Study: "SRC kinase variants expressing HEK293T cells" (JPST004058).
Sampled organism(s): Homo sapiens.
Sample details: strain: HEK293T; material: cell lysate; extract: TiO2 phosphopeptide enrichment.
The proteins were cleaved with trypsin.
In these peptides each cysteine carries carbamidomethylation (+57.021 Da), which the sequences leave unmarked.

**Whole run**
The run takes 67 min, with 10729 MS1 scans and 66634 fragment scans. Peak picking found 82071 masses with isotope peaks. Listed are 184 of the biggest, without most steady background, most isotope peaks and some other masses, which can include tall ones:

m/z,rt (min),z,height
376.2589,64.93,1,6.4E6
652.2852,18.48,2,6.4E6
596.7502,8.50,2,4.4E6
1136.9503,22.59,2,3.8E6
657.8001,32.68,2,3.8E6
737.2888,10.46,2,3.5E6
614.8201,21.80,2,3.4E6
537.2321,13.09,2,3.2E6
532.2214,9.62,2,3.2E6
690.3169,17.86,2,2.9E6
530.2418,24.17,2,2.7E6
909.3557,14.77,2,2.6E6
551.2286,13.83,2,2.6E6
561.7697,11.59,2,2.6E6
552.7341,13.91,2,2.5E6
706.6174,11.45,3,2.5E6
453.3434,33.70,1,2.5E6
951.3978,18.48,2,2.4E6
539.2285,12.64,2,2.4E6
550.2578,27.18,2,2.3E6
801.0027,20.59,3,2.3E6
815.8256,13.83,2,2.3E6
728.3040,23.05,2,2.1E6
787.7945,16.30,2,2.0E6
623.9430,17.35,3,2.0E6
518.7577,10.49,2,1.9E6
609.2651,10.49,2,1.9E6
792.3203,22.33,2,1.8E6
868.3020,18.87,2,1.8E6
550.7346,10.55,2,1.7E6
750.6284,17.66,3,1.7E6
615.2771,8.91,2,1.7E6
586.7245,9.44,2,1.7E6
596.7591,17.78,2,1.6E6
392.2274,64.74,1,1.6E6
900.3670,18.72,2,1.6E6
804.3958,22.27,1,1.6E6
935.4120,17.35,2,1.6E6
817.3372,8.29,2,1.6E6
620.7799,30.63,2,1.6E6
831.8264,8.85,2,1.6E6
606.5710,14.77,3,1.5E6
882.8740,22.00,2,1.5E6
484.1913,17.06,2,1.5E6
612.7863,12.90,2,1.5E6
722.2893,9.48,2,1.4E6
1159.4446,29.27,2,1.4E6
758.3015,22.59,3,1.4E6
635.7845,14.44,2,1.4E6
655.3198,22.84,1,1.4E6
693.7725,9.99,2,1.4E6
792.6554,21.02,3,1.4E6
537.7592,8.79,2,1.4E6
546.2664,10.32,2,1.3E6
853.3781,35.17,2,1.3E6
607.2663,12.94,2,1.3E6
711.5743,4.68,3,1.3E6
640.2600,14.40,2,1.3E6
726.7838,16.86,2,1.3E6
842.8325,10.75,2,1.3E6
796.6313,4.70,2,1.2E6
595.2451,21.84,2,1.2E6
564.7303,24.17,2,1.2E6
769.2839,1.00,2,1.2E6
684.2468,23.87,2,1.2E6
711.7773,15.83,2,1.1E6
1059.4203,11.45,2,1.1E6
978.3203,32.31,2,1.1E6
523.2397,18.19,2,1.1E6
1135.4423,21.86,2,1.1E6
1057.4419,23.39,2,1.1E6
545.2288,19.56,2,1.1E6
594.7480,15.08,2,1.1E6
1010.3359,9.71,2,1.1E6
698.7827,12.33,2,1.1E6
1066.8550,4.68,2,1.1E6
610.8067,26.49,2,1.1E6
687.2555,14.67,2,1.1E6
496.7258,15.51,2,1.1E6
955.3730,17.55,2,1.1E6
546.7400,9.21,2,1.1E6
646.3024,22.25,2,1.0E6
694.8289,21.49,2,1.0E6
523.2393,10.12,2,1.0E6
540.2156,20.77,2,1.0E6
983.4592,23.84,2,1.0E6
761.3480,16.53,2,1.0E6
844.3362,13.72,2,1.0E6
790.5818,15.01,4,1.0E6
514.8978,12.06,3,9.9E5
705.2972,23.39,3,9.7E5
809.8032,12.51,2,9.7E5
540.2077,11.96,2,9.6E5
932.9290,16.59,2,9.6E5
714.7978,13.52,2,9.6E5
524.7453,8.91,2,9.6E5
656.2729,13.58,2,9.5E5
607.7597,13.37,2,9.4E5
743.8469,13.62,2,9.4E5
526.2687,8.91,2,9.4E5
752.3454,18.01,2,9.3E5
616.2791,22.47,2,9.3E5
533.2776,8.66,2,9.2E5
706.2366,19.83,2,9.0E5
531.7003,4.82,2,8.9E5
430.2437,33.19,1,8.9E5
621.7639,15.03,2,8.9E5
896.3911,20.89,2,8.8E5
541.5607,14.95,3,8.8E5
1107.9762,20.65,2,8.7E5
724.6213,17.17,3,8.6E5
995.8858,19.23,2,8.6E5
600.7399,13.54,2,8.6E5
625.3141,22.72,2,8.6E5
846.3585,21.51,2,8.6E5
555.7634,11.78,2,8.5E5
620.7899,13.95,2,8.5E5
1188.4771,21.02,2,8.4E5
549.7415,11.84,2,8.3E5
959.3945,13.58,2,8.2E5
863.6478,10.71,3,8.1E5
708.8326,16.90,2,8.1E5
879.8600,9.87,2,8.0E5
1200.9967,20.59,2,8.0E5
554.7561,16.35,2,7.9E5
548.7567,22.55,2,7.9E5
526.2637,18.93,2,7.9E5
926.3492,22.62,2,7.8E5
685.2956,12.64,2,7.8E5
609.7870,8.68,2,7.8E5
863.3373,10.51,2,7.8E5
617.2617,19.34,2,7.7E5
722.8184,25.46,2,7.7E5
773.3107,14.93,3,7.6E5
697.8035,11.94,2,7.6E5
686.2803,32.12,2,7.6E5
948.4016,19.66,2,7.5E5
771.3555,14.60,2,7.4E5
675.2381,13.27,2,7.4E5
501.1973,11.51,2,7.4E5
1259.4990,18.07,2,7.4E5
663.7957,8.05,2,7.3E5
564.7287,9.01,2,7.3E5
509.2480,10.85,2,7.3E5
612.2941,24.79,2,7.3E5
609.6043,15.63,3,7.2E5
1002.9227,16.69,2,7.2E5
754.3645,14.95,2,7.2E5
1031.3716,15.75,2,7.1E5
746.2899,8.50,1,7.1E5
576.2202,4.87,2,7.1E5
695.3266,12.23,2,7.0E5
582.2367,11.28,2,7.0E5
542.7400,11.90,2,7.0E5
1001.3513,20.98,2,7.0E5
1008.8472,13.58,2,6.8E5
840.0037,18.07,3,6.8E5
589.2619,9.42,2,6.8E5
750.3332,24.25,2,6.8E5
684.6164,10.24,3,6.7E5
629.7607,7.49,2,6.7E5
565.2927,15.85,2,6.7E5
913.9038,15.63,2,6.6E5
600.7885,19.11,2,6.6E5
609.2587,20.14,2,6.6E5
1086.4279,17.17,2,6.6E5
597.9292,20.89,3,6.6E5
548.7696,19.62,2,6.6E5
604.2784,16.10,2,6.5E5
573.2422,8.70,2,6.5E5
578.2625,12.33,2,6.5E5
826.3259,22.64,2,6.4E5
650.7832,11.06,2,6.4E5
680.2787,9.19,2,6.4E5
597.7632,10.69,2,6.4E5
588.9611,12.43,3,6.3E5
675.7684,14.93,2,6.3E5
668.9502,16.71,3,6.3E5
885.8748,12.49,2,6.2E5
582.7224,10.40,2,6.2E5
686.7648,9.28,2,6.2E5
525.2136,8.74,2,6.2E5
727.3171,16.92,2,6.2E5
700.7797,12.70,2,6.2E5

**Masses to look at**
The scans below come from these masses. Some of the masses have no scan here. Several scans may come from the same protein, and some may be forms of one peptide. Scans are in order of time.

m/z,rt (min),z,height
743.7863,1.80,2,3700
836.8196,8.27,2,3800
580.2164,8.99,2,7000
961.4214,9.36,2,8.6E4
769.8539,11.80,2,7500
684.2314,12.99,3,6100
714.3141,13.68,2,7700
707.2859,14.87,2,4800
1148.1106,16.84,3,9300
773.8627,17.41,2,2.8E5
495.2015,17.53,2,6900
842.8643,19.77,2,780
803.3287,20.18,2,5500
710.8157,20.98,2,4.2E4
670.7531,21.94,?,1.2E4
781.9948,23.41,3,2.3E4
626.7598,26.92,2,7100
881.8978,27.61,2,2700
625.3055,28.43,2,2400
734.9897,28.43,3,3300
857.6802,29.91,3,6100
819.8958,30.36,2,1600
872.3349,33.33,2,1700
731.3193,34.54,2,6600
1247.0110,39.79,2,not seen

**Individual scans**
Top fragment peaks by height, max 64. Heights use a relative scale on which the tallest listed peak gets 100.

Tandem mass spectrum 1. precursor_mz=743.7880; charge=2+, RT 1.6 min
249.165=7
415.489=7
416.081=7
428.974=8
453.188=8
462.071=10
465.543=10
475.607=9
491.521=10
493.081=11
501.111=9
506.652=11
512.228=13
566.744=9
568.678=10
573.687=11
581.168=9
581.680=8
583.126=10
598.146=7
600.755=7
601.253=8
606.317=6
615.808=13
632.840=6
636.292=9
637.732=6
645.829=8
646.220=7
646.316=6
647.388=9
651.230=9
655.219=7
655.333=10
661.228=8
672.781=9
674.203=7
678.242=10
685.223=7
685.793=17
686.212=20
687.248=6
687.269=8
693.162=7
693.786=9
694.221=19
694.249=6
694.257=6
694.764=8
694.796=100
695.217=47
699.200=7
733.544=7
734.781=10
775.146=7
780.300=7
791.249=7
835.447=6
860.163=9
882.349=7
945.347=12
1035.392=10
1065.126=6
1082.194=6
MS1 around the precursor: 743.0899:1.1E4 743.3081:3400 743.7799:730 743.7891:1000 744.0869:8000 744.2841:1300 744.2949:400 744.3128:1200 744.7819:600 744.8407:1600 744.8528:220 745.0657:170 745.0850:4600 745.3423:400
Peaks accounted for: p-H3PO4++ at 694.796, p-H2O++ at 734.781, b7 at 882.349
Proposed sequence: [Gln->pyro-Glu]-QYEEFAMS[Phospho]YQK
Conf.: speculative
Other possibilities: [Gln->pyro-Glu]-QYEEFAMSY[Phospho]QK [speculative]
These differ only in where the modification sits.

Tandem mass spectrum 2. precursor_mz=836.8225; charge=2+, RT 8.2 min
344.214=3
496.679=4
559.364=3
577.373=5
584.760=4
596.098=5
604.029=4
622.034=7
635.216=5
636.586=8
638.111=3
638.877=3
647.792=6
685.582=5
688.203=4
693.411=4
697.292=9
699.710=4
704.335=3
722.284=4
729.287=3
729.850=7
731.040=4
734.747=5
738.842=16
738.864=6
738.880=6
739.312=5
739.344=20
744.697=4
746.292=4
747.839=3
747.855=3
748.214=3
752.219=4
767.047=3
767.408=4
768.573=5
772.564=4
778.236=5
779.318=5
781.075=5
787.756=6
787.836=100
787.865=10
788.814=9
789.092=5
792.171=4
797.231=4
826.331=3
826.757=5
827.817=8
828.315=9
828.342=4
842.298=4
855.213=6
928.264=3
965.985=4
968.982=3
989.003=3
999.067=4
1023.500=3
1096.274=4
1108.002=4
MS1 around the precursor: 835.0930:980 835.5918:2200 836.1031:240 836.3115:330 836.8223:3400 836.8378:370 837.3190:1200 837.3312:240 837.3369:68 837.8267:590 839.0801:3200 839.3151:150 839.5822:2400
Peaks accounted for: y5-H2O at 559.364, y5 at 577.373, y12-H3PO4++ at 647.792, b12++ at 699.710, y13-H3PO4++ at 704.335, p-H3PO4++ at 787.836, p-H2O++ at 827.817, p-NH3++ at 828.315, y9 at 1023.500, b9 at 1096.274
Proposed sequence: S[Phospho]LS[Phospho]DSESDDSKSKK
Conf.: tentative
Other possibilities: S[Phospho]LSDS[Phospho]ESDDSKSKK [speculative]; S[Phospho]LSDSES[Phospho]DDSKSKK [speculative]
These differ only in where the modification sits.

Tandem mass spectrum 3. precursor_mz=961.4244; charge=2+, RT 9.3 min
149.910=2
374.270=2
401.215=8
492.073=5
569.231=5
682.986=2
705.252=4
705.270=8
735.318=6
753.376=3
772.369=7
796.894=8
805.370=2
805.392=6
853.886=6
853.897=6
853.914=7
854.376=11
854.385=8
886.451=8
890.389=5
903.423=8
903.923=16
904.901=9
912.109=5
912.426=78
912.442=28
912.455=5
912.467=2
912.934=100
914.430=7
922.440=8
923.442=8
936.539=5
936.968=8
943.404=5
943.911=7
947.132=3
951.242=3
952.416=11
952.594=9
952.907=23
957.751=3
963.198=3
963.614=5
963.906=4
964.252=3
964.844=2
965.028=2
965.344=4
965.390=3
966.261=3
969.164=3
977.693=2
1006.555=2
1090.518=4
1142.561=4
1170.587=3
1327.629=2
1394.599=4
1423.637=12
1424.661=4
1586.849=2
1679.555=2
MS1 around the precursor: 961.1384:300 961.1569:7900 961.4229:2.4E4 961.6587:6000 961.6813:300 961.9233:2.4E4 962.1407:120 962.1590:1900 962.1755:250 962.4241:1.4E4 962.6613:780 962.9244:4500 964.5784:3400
Peaks accounted for: y3 at 401.215, y5 at 705.270, b7-NH3 at 735.318, y14++ at 853.886, p-H3PO4++ at 912.426, p-H2O++ at 952.416, p-NH3++ at 952.907, y11 at 1394.599, b13-H3PO4 at 1423.637, y12-H3PO4 at 1424.661
Proposed sequence: NTPSQHSHSIQHS[Phospho]PER
Conf.: fair
Other possibilities: NTPSQHSHS[Phospho]IQHSPER [speculative]
These differ only in where the modification sits.

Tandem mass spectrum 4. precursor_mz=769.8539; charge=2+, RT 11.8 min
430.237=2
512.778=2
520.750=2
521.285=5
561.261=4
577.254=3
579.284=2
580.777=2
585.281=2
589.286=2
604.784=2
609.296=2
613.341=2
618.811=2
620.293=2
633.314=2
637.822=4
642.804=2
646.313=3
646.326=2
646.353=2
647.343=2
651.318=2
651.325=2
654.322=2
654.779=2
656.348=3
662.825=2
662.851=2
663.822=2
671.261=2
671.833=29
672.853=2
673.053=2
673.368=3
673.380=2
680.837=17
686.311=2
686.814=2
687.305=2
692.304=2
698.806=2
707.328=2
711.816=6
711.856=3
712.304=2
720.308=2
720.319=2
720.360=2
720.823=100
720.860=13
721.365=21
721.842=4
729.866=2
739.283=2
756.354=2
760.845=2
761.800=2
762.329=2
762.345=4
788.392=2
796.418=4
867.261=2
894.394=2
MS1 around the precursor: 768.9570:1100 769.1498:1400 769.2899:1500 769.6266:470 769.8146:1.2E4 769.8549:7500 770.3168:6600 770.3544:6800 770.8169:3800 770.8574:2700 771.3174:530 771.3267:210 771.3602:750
Peaks accounted for: y10++ at 577.254, y6 at 646.313, y14-NH3++ at 711.816, y14++ at 720.319, p-H3PO4++ at 720.860, p-H3PO4++ M+1 at 721.365, p-H2O++ at 760.845
Proposed sequence: VGSAAPSRS[Phospho]PSETGR
Conf.: tentative
Other possibilities: VGSAAPS[Phospho]RSPSETGR [speculative]
These differ only in where the modification sits.

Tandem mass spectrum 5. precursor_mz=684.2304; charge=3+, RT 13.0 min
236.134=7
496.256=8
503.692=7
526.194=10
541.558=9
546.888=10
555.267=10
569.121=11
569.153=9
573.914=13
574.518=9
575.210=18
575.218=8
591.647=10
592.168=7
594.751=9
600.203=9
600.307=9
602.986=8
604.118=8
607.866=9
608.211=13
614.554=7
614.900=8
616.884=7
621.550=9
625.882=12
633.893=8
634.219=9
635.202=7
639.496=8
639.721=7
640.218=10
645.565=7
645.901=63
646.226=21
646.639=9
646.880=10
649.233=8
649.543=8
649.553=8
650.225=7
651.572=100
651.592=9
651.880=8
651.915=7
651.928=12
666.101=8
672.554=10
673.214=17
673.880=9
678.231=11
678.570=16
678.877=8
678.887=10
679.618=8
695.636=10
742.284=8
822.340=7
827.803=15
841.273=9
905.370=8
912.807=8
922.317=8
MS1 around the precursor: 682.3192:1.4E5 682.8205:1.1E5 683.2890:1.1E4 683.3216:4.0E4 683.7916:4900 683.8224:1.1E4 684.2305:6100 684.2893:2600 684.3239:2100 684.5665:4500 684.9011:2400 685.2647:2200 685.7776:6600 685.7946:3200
Peaks accounted for: y7++ at 503.692, b5 at 569.121, y4 at 575.218, b6-H3PO4 at 608.211, p-H3PO4+++ at 651.572, p-H2O+++ at 678.231, p-H2O+++ M+1 at 678.570, y13++ at 827.803
Proposed sequence: NDS[Phospho]GDHSDHMHYY[Phospho]QGK
Conf.: tentative
Other possibilities: NDSGDHS[Phospho]DHMHYY[Phospho]QGK [speculative]; NDS[Phospho]GDHSDHMHY[Phospho]YQGK [speculative]
These differ only in where the modification sits.

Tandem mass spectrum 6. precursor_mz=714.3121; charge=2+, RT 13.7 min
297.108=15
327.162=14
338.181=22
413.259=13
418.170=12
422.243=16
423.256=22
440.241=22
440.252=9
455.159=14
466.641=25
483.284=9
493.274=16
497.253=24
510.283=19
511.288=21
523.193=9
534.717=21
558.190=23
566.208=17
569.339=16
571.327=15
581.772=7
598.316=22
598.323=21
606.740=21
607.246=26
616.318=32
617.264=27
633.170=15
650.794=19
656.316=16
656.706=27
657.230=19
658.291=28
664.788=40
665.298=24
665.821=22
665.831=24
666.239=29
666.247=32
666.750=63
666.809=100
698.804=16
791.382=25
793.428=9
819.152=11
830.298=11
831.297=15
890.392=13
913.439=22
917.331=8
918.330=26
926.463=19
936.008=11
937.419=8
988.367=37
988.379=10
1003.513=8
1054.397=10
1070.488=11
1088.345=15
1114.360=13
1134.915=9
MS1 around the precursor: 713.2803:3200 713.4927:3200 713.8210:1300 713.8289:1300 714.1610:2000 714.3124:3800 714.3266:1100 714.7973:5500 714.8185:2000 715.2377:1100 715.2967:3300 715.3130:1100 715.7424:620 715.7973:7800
Peaks accounted for: b4 at 327.162, b5-H2O at 422.243, b5 at 440.252, b6-H2O at 493.274, b6 at 511.288, b7 at 598.323, y8 at 830.298, y10-H3PO4 at 890.392, b11 at 913.439, y9 at 917.331, y10 at 988.379
Proposed sequence: PAASIASGGSNSS[Phospho]NK
Conf.: tentative
Other possibilities: PAASIASGGSNS[Phospho]SNK [speculative]; PAASIASGGS[Phospho]NSSNK [speculative]
These differ only in where the modification sits.

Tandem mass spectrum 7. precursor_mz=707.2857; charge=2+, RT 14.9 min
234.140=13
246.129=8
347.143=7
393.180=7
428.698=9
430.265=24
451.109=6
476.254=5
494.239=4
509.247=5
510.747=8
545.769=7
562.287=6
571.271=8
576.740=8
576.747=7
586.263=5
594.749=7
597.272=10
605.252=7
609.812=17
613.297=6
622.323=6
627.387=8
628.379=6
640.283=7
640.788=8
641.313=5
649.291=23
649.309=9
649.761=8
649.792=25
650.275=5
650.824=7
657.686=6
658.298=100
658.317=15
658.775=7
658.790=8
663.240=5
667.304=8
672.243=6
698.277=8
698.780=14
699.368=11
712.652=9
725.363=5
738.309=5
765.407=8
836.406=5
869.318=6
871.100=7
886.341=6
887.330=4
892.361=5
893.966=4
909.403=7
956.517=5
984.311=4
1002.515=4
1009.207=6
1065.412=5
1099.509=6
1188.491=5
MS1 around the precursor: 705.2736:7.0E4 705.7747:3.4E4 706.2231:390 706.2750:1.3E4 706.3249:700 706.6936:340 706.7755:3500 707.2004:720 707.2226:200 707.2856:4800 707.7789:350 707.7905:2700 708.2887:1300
Peaks accounted for: y4 at 430.265, y10-H3PO4++ at 571.271, y9++ at 576.740, y5 at 597.272, y6-H3PO4 at 627.387, p-H3PO4++ at 658.298, p-H2O++ at 698.277, p-NH3++ at 698.780, y6 at 725.363, b8-H3PO4 at 886.341, y7 at 892.361, b8 at 984.311
Proposed sequence: SSSPYS[Phospho]KS[Phospho]PVSK
Conf.: fair
Other possibilities: SSSPY[Phospho]SKS[Phospho]PVSK [speculative]
These differ only in where the modification sits.

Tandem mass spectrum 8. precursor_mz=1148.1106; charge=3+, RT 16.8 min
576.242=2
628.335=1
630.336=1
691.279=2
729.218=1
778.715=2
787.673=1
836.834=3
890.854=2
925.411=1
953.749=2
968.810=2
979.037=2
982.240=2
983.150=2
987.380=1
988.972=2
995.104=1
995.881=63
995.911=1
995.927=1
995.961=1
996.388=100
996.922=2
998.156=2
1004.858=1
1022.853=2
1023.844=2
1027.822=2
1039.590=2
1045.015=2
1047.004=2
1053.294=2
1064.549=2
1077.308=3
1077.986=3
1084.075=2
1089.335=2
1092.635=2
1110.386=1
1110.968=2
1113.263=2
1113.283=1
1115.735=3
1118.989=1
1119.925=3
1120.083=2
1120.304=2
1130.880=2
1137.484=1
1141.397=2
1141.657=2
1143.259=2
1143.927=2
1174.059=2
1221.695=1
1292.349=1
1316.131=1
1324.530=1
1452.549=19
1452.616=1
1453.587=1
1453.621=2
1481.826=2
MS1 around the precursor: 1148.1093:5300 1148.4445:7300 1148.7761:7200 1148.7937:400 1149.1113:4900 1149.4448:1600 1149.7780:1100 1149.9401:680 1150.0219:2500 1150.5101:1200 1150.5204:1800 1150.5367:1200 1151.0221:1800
Peaks accounted for: -
Proposed sequence: none found

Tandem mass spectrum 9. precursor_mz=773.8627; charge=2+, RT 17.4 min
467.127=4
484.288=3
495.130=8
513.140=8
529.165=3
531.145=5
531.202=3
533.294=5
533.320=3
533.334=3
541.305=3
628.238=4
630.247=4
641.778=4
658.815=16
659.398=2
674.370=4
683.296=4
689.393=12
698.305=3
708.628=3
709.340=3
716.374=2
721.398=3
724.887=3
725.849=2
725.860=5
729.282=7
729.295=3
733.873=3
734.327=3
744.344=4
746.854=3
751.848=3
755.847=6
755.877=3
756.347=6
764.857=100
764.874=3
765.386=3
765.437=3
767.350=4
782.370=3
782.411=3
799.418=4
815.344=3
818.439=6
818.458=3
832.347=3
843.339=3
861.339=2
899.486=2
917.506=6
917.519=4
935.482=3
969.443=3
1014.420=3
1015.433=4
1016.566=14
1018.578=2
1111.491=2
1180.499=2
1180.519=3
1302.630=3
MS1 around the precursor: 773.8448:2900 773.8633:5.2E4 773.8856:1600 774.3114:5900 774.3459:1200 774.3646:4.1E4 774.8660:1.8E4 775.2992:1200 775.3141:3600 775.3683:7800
Peaks accounted for: internal VVER at 484.288, b4-H2O at 513.140, b4 at 531.145, y5 at 533.294, b11-NH3++ at 641.778, y11++ at 658.815, y6 at 689.393, y12++ at 709.340, p-H3PO4++ at 724.887, b6 at 729.282, p-H2O++ at 764.857, y7 at 818.439, y8-H2O at 899.486, y8 at 917.506, b8 at 1014.420, y9 at 1016.566, b9 at 1111.491, b10-H2O at 1180.499
Proposed sequence: ETGY[Phospho]VVERPSTTK
Conf.: firm

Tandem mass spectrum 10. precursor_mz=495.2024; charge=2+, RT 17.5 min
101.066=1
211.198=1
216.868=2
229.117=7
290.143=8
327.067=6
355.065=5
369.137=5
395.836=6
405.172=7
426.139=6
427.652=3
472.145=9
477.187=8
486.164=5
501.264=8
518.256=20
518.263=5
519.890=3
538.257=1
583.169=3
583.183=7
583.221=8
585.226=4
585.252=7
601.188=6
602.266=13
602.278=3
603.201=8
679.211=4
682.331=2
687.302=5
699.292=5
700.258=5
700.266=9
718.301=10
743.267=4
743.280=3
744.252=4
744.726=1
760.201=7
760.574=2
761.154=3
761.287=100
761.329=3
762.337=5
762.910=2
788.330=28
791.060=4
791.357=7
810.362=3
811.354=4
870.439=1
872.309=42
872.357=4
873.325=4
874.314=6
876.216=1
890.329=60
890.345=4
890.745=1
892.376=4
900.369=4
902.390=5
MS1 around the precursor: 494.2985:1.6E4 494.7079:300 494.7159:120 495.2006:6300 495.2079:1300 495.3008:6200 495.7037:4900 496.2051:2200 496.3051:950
Peaks accounted for: b2 at 229.117, y2 at 290.143, y3 at 405.172, b3 at 472.145, internal EY[Phospho]L at 486.164, y4 at 518.256, b4 at 585.226, internal EY[Phospho]LD at 601.188, b5 at 700.258, y5-H2O at 743.280, y5-NH3 at 744.252, y5 at 761.287, y6-H2O at 872.309, y6 at 890.329
Proposed sequence: VEY[Phospho]LDDR
Conf.: firm

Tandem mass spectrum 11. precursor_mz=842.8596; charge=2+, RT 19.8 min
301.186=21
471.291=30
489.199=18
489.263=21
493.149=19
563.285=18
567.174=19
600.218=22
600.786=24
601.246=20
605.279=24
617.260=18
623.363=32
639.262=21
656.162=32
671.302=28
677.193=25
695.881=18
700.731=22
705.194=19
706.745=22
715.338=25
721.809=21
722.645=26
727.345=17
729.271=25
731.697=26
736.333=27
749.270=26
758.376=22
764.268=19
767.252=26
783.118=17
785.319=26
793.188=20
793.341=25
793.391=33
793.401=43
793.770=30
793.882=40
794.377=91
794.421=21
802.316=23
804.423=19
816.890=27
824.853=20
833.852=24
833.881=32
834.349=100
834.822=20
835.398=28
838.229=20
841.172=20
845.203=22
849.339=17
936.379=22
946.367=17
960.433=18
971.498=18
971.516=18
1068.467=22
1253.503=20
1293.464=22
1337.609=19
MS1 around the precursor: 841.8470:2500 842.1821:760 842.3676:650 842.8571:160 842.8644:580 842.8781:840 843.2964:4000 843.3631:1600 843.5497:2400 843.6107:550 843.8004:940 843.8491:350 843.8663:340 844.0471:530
Peaks accounted for: b5 at 489.199, b6-NH3 at 600.218, b6 at 617.260, p-H3PO4++ at 793.882, y8 at 804.423, p-H2O++ at 833.852, p-NH3++ at 834.349, y10 at 1068.467
Proposed sequence: ASESNQPS[Phospho]PGSTLSSR
Conf.: tentative

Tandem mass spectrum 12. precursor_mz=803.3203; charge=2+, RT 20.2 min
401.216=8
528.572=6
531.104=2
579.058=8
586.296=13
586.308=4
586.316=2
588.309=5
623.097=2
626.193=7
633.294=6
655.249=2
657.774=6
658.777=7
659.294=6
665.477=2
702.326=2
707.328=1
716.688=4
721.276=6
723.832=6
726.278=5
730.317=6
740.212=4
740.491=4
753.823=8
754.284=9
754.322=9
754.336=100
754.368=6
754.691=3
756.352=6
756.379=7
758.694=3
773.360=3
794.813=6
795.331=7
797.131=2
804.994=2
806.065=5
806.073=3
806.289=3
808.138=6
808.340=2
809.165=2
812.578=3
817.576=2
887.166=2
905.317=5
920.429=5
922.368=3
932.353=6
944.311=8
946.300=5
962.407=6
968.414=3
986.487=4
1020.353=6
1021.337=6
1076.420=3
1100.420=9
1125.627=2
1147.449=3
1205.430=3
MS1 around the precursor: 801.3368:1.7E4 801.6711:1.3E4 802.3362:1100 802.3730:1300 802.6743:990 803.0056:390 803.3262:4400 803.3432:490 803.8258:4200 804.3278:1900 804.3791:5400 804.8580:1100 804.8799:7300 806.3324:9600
Peaks accounted for: y3 at 401.216, y5 at 586.296, p-H3PO4++ at 754.336, p-NH3++ at 794.813, b7 at 905.317, b8-H3PO4 at 922.368, b8 at 1020.353, b10 at 1205.430
Proposed sequence: S[Phospho]SSFREMDGQPER
Conf.: speculative
Other possibilities: SSS[Phospho]FREMDGQPER [speculative]; SS[Phospho]SFREMDGQPER [speculative]
These differ only in where the modification sits.

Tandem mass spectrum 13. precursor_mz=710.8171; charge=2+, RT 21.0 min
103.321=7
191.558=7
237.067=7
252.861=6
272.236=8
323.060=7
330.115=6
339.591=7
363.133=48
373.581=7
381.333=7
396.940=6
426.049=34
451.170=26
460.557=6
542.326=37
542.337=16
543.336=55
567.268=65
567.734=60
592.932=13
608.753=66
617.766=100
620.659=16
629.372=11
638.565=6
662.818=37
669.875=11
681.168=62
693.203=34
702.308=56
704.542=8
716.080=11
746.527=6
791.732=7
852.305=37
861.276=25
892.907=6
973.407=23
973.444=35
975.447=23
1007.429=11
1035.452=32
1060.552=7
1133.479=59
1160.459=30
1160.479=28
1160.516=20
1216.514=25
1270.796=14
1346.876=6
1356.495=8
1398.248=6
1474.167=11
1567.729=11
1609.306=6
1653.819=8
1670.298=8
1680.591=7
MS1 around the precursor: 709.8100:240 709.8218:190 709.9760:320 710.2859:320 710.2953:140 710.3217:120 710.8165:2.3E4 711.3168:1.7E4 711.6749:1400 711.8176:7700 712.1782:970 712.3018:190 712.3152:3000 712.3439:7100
Peaks accounted for: y5 at 542.337, y10++ at 617.766, y6 at 629.372, p-NH3++ at 702.308, y8 at 973.444, y9 at 1133.479, b10 at 1160.479, y10-H2O at 1216.514
Proposed sequence: SVTCTY[Phospho]SPALNK
Conf.: firm

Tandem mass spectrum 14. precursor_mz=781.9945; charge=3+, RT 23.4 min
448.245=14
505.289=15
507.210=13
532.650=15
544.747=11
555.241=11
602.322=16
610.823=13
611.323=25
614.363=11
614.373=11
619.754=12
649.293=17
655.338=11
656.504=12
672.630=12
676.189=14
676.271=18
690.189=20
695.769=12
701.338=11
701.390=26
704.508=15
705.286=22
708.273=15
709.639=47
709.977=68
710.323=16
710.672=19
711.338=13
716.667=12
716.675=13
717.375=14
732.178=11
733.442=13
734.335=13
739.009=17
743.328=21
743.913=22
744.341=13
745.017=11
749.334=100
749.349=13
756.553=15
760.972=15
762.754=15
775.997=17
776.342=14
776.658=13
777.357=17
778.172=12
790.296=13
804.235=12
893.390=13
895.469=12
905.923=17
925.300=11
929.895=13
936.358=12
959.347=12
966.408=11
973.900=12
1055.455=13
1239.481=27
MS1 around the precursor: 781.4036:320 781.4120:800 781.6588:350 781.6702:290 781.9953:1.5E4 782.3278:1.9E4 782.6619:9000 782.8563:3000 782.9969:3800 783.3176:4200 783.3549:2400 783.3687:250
Peaks accounted for: y8++ at 448.245, y11++ at 610.823, y5 at 614.363, b12-H3PO4++ at 676.271, y6 at 701.390, p-H3PO4+++ at 749.334, p-H2O+++ at 775.997, y8 at 895.469
Proposed sequence: TNSS[Phospho]DSERS[Phospho]PDLGHSTQIPR
Conf.: speculative
Other possibilities: T[Phospho]NSSDSERS[Phospho]PDLGHSTQIPR [speculative]; TNS[Phospho]SDSERS[Phospho]PDLGHSTQIPR [speculative]; TNSSDS[Phospho]ERS[Phospho]PDLGHSTQIPR [speculative]
These differ only in where the modification sits.

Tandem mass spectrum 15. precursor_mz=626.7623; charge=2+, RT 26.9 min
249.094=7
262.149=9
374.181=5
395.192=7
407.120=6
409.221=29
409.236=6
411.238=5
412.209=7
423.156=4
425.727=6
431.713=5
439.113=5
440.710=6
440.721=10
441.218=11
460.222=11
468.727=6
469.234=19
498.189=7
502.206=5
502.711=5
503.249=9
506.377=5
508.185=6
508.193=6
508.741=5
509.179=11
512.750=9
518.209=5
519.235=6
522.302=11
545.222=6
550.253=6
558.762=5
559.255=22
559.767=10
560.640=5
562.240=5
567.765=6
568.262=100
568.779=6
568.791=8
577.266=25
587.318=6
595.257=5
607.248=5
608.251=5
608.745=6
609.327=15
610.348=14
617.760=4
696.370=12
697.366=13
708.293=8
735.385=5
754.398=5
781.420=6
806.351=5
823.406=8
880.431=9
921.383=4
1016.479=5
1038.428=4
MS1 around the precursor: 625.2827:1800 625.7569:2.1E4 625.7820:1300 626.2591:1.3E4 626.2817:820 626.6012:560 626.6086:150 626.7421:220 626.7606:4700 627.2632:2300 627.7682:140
Peaks accounted for: y2 at 262.149, y3 at 409.221, y10-H3PO4++ at 468.727, y4 at 522.302, y5 at 609.327, y6 at 696.370, y7-H2O at 735.385
Proposed sequence: ESGGS[Phospho]GSSLFSR via the M+2 peak
Conf.: tentative
Other possibilities: ES[Phospho]GGSGSSLFSR via the M+2 peak [speculative]; ESGGSGS[Phospho]SLFSR via the M+2 peak [speculative]
These differ only in where the modification sits.

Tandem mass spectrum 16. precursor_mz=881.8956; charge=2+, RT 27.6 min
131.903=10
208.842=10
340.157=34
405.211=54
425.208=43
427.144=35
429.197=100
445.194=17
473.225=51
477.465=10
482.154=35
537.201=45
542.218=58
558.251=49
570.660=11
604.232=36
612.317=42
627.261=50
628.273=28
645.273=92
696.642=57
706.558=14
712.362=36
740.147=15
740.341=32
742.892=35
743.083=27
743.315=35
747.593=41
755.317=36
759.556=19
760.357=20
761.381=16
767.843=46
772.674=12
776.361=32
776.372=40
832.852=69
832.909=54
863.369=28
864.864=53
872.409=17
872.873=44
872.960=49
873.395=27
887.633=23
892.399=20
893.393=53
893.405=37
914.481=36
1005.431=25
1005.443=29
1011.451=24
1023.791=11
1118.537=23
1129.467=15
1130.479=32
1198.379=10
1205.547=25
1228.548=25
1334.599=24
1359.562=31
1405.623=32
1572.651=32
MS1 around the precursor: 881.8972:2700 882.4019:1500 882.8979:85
Peaks accounted for: b4 at 429.197, b5 at 558.251, b6-H2O at 627.261, b6 at 645.273, b7-H2O at 740.341, y13++ at 767.843, y6 at 776.372, b8 at 872.409, p-NH3++ at 873.395, y8 at 1005.443, y9 at 1118.537, y10 at 1205.547, y11 at 1334.599, y12 at 1405.623
Proposed sequence: IDEAESLNDEELEEK
Conf.: firm

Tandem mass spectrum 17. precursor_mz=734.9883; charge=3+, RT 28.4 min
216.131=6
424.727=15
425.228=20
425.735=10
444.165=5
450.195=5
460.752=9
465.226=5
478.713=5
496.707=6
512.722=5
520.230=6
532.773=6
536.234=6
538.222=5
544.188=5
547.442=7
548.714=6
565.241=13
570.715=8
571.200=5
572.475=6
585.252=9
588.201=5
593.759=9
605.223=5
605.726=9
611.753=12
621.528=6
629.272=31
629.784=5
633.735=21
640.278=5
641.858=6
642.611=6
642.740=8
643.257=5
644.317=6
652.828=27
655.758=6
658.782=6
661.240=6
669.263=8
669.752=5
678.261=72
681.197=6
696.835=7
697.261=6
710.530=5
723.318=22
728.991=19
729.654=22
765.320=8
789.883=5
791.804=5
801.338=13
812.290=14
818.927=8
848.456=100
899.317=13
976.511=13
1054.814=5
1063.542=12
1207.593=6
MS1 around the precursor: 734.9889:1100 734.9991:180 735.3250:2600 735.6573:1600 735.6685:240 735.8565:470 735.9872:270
Peaks accounted for: b2 at 216.131, y7++ at 424.727, b12-H3PO4++ at 565.241, b11++ at 570.715, b13-H3PO4++ at 593.759, b12-H2O++ at 605.223, b12-NH3++ at 605.726, b14-H3PO4++ at 629.272, b13-H2O++ at 633.735, b13++ at 642.740, y13-NH3++ at 644.317, y13++ at 652.828, b14-H2O++ at 669.263, b14-NH3++ at 669.752, b14++ at 678.261, b6 at 697.261, p-H2O+++ at 728.991, b8-H3PO4 at 801.338, b7 at 812.290, y7 at 848.456, b8 at 899.317, y9 at 976.511, y10 at 1063.542, y12 at 1207.593
Proposed sequence: SKS[Phospho]QDADSPGSSGAPENLTFK
Conf.: tentative
Other possibilities: S[Phospho]KSQDADSPGSSGAPENLTFK [speculative]
These differ only in where the modification sits.

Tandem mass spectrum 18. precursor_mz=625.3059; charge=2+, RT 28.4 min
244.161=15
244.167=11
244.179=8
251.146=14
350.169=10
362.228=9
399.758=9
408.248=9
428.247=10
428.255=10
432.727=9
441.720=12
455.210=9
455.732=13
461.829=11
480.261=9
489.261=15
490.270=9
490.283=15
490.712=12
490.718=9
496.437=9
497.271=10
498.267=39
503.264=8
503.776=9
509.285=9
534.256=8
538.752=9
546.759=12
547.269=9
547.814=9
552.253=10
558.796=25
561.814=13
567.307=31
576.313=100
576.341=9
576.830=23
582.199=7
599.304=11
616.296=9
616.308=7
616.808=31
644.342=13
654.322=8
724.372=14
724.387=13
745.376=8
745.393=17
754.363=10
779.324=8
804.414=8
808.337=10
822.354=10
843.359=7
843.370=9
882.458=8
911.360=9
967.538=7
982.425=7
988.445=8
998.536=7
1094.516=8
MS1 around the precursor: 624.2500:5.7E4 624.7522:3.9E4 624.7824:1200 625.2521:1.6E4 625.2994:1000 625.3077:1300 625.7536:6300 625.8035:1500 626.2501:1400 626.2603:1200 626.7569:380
Peaks accounted for: y2 at 244.167, y4 at 428.255, b5-H2O at 490.283, y8++ at 490.718, y5-H3PO4 at 497.271, y9-H3PO4++ at 498.267, b10-H3PO4++ at 503.264, y9-NH3++ at 538.752, b10++ at 552.253, p-H3PO4++ at 576.313, p-H2O++ at 616.296, y6-H3PO4 at 644.342, b7-H3PO4 at 724.387, y7-H3PO4 at 745.393, b7 at 822.354, y7 at 843.370, y8-H3PO4 at 882.458
Proposed sequence: GVLHTFS[Phospho]PSPK
Conf.: good

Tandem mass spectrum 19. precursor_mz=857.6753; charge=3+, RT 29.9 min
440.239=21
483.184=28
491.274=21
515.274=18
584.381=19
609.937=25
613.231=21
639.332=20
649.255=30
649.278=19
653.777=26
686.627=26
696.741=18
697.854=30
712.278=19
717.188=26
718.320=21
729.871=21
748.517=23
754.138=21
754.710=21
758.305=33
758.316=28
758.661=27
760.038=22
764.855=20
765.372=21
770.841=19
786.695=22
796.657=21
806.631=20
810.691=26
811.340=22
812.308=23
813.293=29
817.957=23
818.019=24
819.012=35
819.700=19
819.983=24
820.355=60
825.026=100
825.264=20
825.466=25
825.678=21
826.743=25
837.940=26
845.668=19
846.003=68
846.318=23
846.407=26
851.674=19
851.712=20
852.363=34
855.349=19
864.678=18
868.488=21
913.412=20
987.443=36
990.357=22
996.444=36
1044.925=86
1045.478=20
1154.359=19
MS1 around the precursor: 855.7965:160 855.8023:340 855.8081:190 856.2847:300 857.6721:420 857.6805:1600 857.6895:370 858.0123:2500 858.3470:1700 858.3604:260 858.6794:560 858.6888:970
Peaks accounted for: b4 at 483.184, b6-H3PO4 at 649.255, y13-H3PO4++ at 764.855, y20+++ at 819.983, p-H3PO4+++ at 825.026, p-H2O+++ at 851.674, y17++ at 1044.925
Proposed sequence: LSTT[Phospho]PS[Phospho]PTSS[Phospho]LHEDGVEDFRR
Conf.: speculative
Other possibilities: LS[Phospho]TTPS[Phospho]PTSS[Phospho]LHEDGVEDFRR [speculative]; LSTT[Phospho]PS[Phospho]PTS[Phospho]SLHEDGVEDFRR [speculative]; LS[Phospho]TTPS[Phospho]PTS[Phospho]SLHEDGVEDFRR [speculative]
These differ only in where the modification sits.

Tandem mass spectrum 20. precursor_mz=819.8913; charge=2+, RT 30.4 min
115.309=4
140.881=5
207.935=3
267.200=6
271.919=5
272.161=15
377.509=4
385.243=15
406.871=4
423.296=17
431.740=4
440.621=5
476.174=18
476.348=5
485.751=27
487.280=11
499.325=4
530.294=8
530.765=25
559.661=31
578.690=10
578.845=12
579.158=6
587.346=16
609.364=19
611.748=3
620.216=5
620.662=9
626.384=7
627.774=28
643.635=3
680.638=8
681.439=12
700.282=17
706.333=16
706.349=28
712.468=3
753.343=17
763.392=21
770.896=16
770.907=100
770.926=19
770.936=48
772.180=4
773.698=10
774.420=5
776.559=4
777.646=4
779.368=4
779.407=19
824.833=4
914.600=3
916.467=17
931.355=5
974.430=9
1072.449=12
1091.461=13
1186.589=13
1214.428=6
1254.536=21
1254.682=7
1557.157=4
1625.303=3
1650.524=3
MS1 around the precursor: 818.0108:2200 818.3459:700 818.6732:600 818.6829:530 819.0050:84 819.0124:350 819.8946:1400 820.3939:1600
Peaks accounted for: b3 at 272.161, b4 at 385.243, internal VIPI at 423.296, y10++ at 627.774, y5 at 706.333, p-H3PO4++ at 770.907, b11 at 1186.589, y10 at 1254.536
Proposed sequence: TAVIPINGS[Phospho]PRT[Phospho]PR
Conf.: good

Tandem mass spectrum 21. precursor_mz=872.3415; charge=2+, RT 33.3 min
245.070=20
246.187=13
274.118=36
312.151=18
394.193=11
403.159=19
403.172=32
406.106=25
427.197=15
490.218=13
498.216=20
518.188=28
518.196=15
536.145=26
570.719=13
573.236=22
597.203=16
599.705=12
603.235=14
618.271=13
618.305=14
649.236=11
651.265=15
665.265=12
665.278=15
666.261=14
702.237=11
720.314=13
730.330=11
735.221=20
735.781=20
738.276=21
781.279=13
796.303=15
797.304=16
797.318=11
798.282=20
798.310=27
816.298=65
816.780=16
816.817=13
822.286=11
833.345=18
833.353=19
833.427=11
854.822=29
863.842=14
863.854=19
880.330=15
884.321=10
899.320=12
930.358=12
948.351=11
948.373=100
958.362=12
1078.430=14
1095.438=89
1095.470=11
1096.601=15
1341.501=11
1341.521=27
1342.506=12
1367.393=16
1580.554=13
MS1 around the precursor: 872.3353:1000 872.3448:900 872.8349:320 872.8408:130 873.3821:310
Peaks accounted for: b2 at 274.118, b3 at 403.159, b4 at 518.188, internal CEDM at 536.145, b5 at 649.236, y11++ at 735.781, b6 at 796.303, y6 at 833.345, y7-H2O at 930.358, y7 at 948.373, y8-NH3 at 1078.430, y8 at 1095.438, y10 at 1341.501, y10 M+1 at 1342.506, b12-NH3 at 1580.554
Proposed sequence: ICEDMFDSQEY[Phospho]VK
Conf.: firm

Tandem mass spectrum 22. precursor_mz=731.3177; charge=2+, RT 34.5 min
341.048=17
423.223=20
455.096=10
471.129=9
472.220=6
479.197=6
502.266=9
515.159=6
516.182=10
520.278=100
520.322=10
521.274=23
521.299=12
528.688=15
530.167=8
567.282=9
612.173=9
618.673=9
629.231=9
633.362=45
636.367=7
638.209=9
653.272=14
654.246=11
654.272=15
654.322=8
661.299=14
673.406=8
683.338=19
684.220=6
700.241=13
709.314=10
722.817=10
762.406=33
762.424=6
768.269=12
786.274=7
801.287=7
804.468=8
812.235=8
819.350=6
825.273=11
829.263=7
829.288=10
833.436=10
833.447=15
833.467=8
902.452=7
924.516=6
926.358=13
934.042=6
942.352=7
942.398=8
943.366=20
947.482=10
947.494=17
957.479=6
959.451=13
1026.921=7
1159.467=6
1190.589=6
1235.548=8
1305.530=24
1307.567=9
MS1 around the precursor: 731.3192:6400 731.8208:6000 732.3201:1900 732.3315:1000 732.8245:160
Peaks accounted for: y3 at 423.223, y4-H2O at 502.266, b4 at 515.159, y4 at 520.278, b5-NH3 at 612.173, y5 at 633.362, y10++ at 653.272, b6 at 700.241, p-NH3++ at 722.817, y6 at 762.406, a7 at 801.287, b7-NH3 at 812.235, b7 at 829.288, y7 at 833.436, b8 at 942.352, y8 at 947.482, y10 at 1305.530
Proposed sequence: GVDY[Phospho]NAEIPFEK
Conf.: firm

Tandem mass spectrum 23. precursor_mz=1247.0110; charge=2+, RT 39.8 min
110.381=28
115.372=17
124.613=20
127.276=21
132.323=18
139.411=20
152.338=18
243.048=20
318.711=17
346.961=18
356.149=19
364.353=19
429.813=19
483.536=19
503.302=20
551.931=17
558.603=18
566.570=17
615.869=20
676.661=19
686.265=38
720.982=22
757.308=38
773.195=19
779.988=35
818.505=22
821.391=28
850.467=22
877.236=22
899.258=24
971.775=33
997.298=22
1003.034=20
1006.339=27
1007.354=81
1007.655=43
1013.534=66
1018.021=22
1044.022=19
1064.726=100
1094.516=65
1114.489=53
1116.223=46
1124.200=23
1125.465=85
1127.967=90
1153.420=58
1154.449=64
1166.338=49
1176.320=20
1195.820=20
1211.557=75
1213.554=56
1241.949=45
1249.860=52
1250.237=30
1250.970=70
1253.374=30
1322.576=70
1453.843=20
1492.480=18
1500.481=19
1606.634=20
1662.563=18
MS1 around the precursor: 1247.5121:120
Peaks accounted for: b6 at 686.265, b7 at 757.308, y19++ at 1125.465, y9 at 1153.420, b11 at 1211.557, b12-H2O at 1322.576
Proposed sequence: ENPSEEAQNLVEFTDEEGY[Phospho]GR
Conf.: good

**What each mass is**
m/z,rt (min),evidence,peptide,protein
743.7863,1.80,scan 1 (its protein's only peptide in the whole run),[Gln->pyro-Glu]-QYEEFAMS[Phospho]YQK (only a guess),"UPF2, if the peptide is right (rests on one peptide)"
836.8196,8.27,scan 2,S[Phospho]LS[Phospho]DSESDDSKSKK (site uncertain),CBX3
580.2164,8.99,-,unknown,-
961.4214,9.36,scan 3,NTPSQHSHSIQHS[Phospho]PER (site uncertain),BCLAF1
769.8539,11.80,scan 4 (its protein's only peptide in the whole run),VGSAAPSRS[Phospho]PSETGR (only a guess),"FAM8A1, if the peptide is right (rests on one peptide)"
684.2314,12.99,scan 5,NDS[Phospho]GDHSDHMHYY[Phospho]QGK (uncertain),"RBM6, if the peptide is right"
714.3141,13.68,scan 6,PAASIASGGSNSS[Phospho]NK (only a guess),"SMARCA5, if the peptide is right"
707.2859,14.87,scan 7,SSSPYS[Phospho]KS[Phospho]PVSK (site uncertain),BCLAF1
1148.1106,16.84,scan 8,unknown,-
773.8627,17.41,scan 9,ETGY[Phospho]VVERPSTTK,BCLAF1
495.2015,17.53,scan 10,VEY[Phospho]LDDR,TP53
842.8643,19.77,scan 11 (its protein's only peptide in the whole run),ASESNQPS[Phospho]PGSTLSSR (uncertain),"NR6A1, if the peptide is right (rests on one peptide)"
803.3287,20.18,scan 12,S[Phospho]SSFREMDGQPER (site uncertain),ABL1
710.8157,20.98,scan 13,SVTCTY[Phospho]SPALNK,TP53
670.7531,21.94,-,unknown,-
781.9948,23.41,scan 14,TNSS[Phospho]DSERS[Phospho]PDLGHSTQIPR (only a guess),"PACS1, if the peptide is right"
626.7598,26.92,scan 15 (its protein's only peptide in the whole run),ESGGS[Phospho]GSSLFSR via the M+2 peak (uncertain),"SLC16A10, if the peptide is right (rests on one peptide)"
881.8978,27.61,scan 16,IDEAESLNDEELEEK,SMARCA5
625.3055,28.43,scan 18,GVLHTFS[Phospho]PSPK,GATAD2A
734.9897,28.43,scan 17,SKS[Phospho]QDADSPGSSGAPENLTFK (site uncertain),AFDN
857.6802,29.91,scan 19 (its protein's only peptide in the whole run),LSTT[Phospho]PS[Phospho]PTSS[Phospho]LHEDGVEDFRR (only a guess),"TOX4, if the peptide is right (rests on one peptide)"
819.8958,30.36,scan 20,TAVIPINGS[Phospho]PRT[Phospho]PR,RB1
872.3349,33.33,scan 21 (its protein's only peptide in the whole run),ICEDMFDSQEY[Phospho]VK,ZNF451 (rests on one peptide)
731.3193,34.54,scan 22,GVDY[Phospho]NAEIPFEK,CDC5L
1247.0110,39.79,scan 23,ENPSEEAQNLVEFTDEEGY[Phospho]GR,SF3A3

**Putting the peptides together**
- Scans 3, 7 and 9: 3 peptides of Bcl-2-associated transcription factor 1 (BCLAF1, Q9NYF8). These scans cover residues 146-157, 256-271 and 463-475 of its 920 residues.
- Scans 10 and 13: 2 peptides of Cellular tumor antigen p53 (TP53, P04637). These scans cover residues 121-132 and 203-209 of its 393 residues.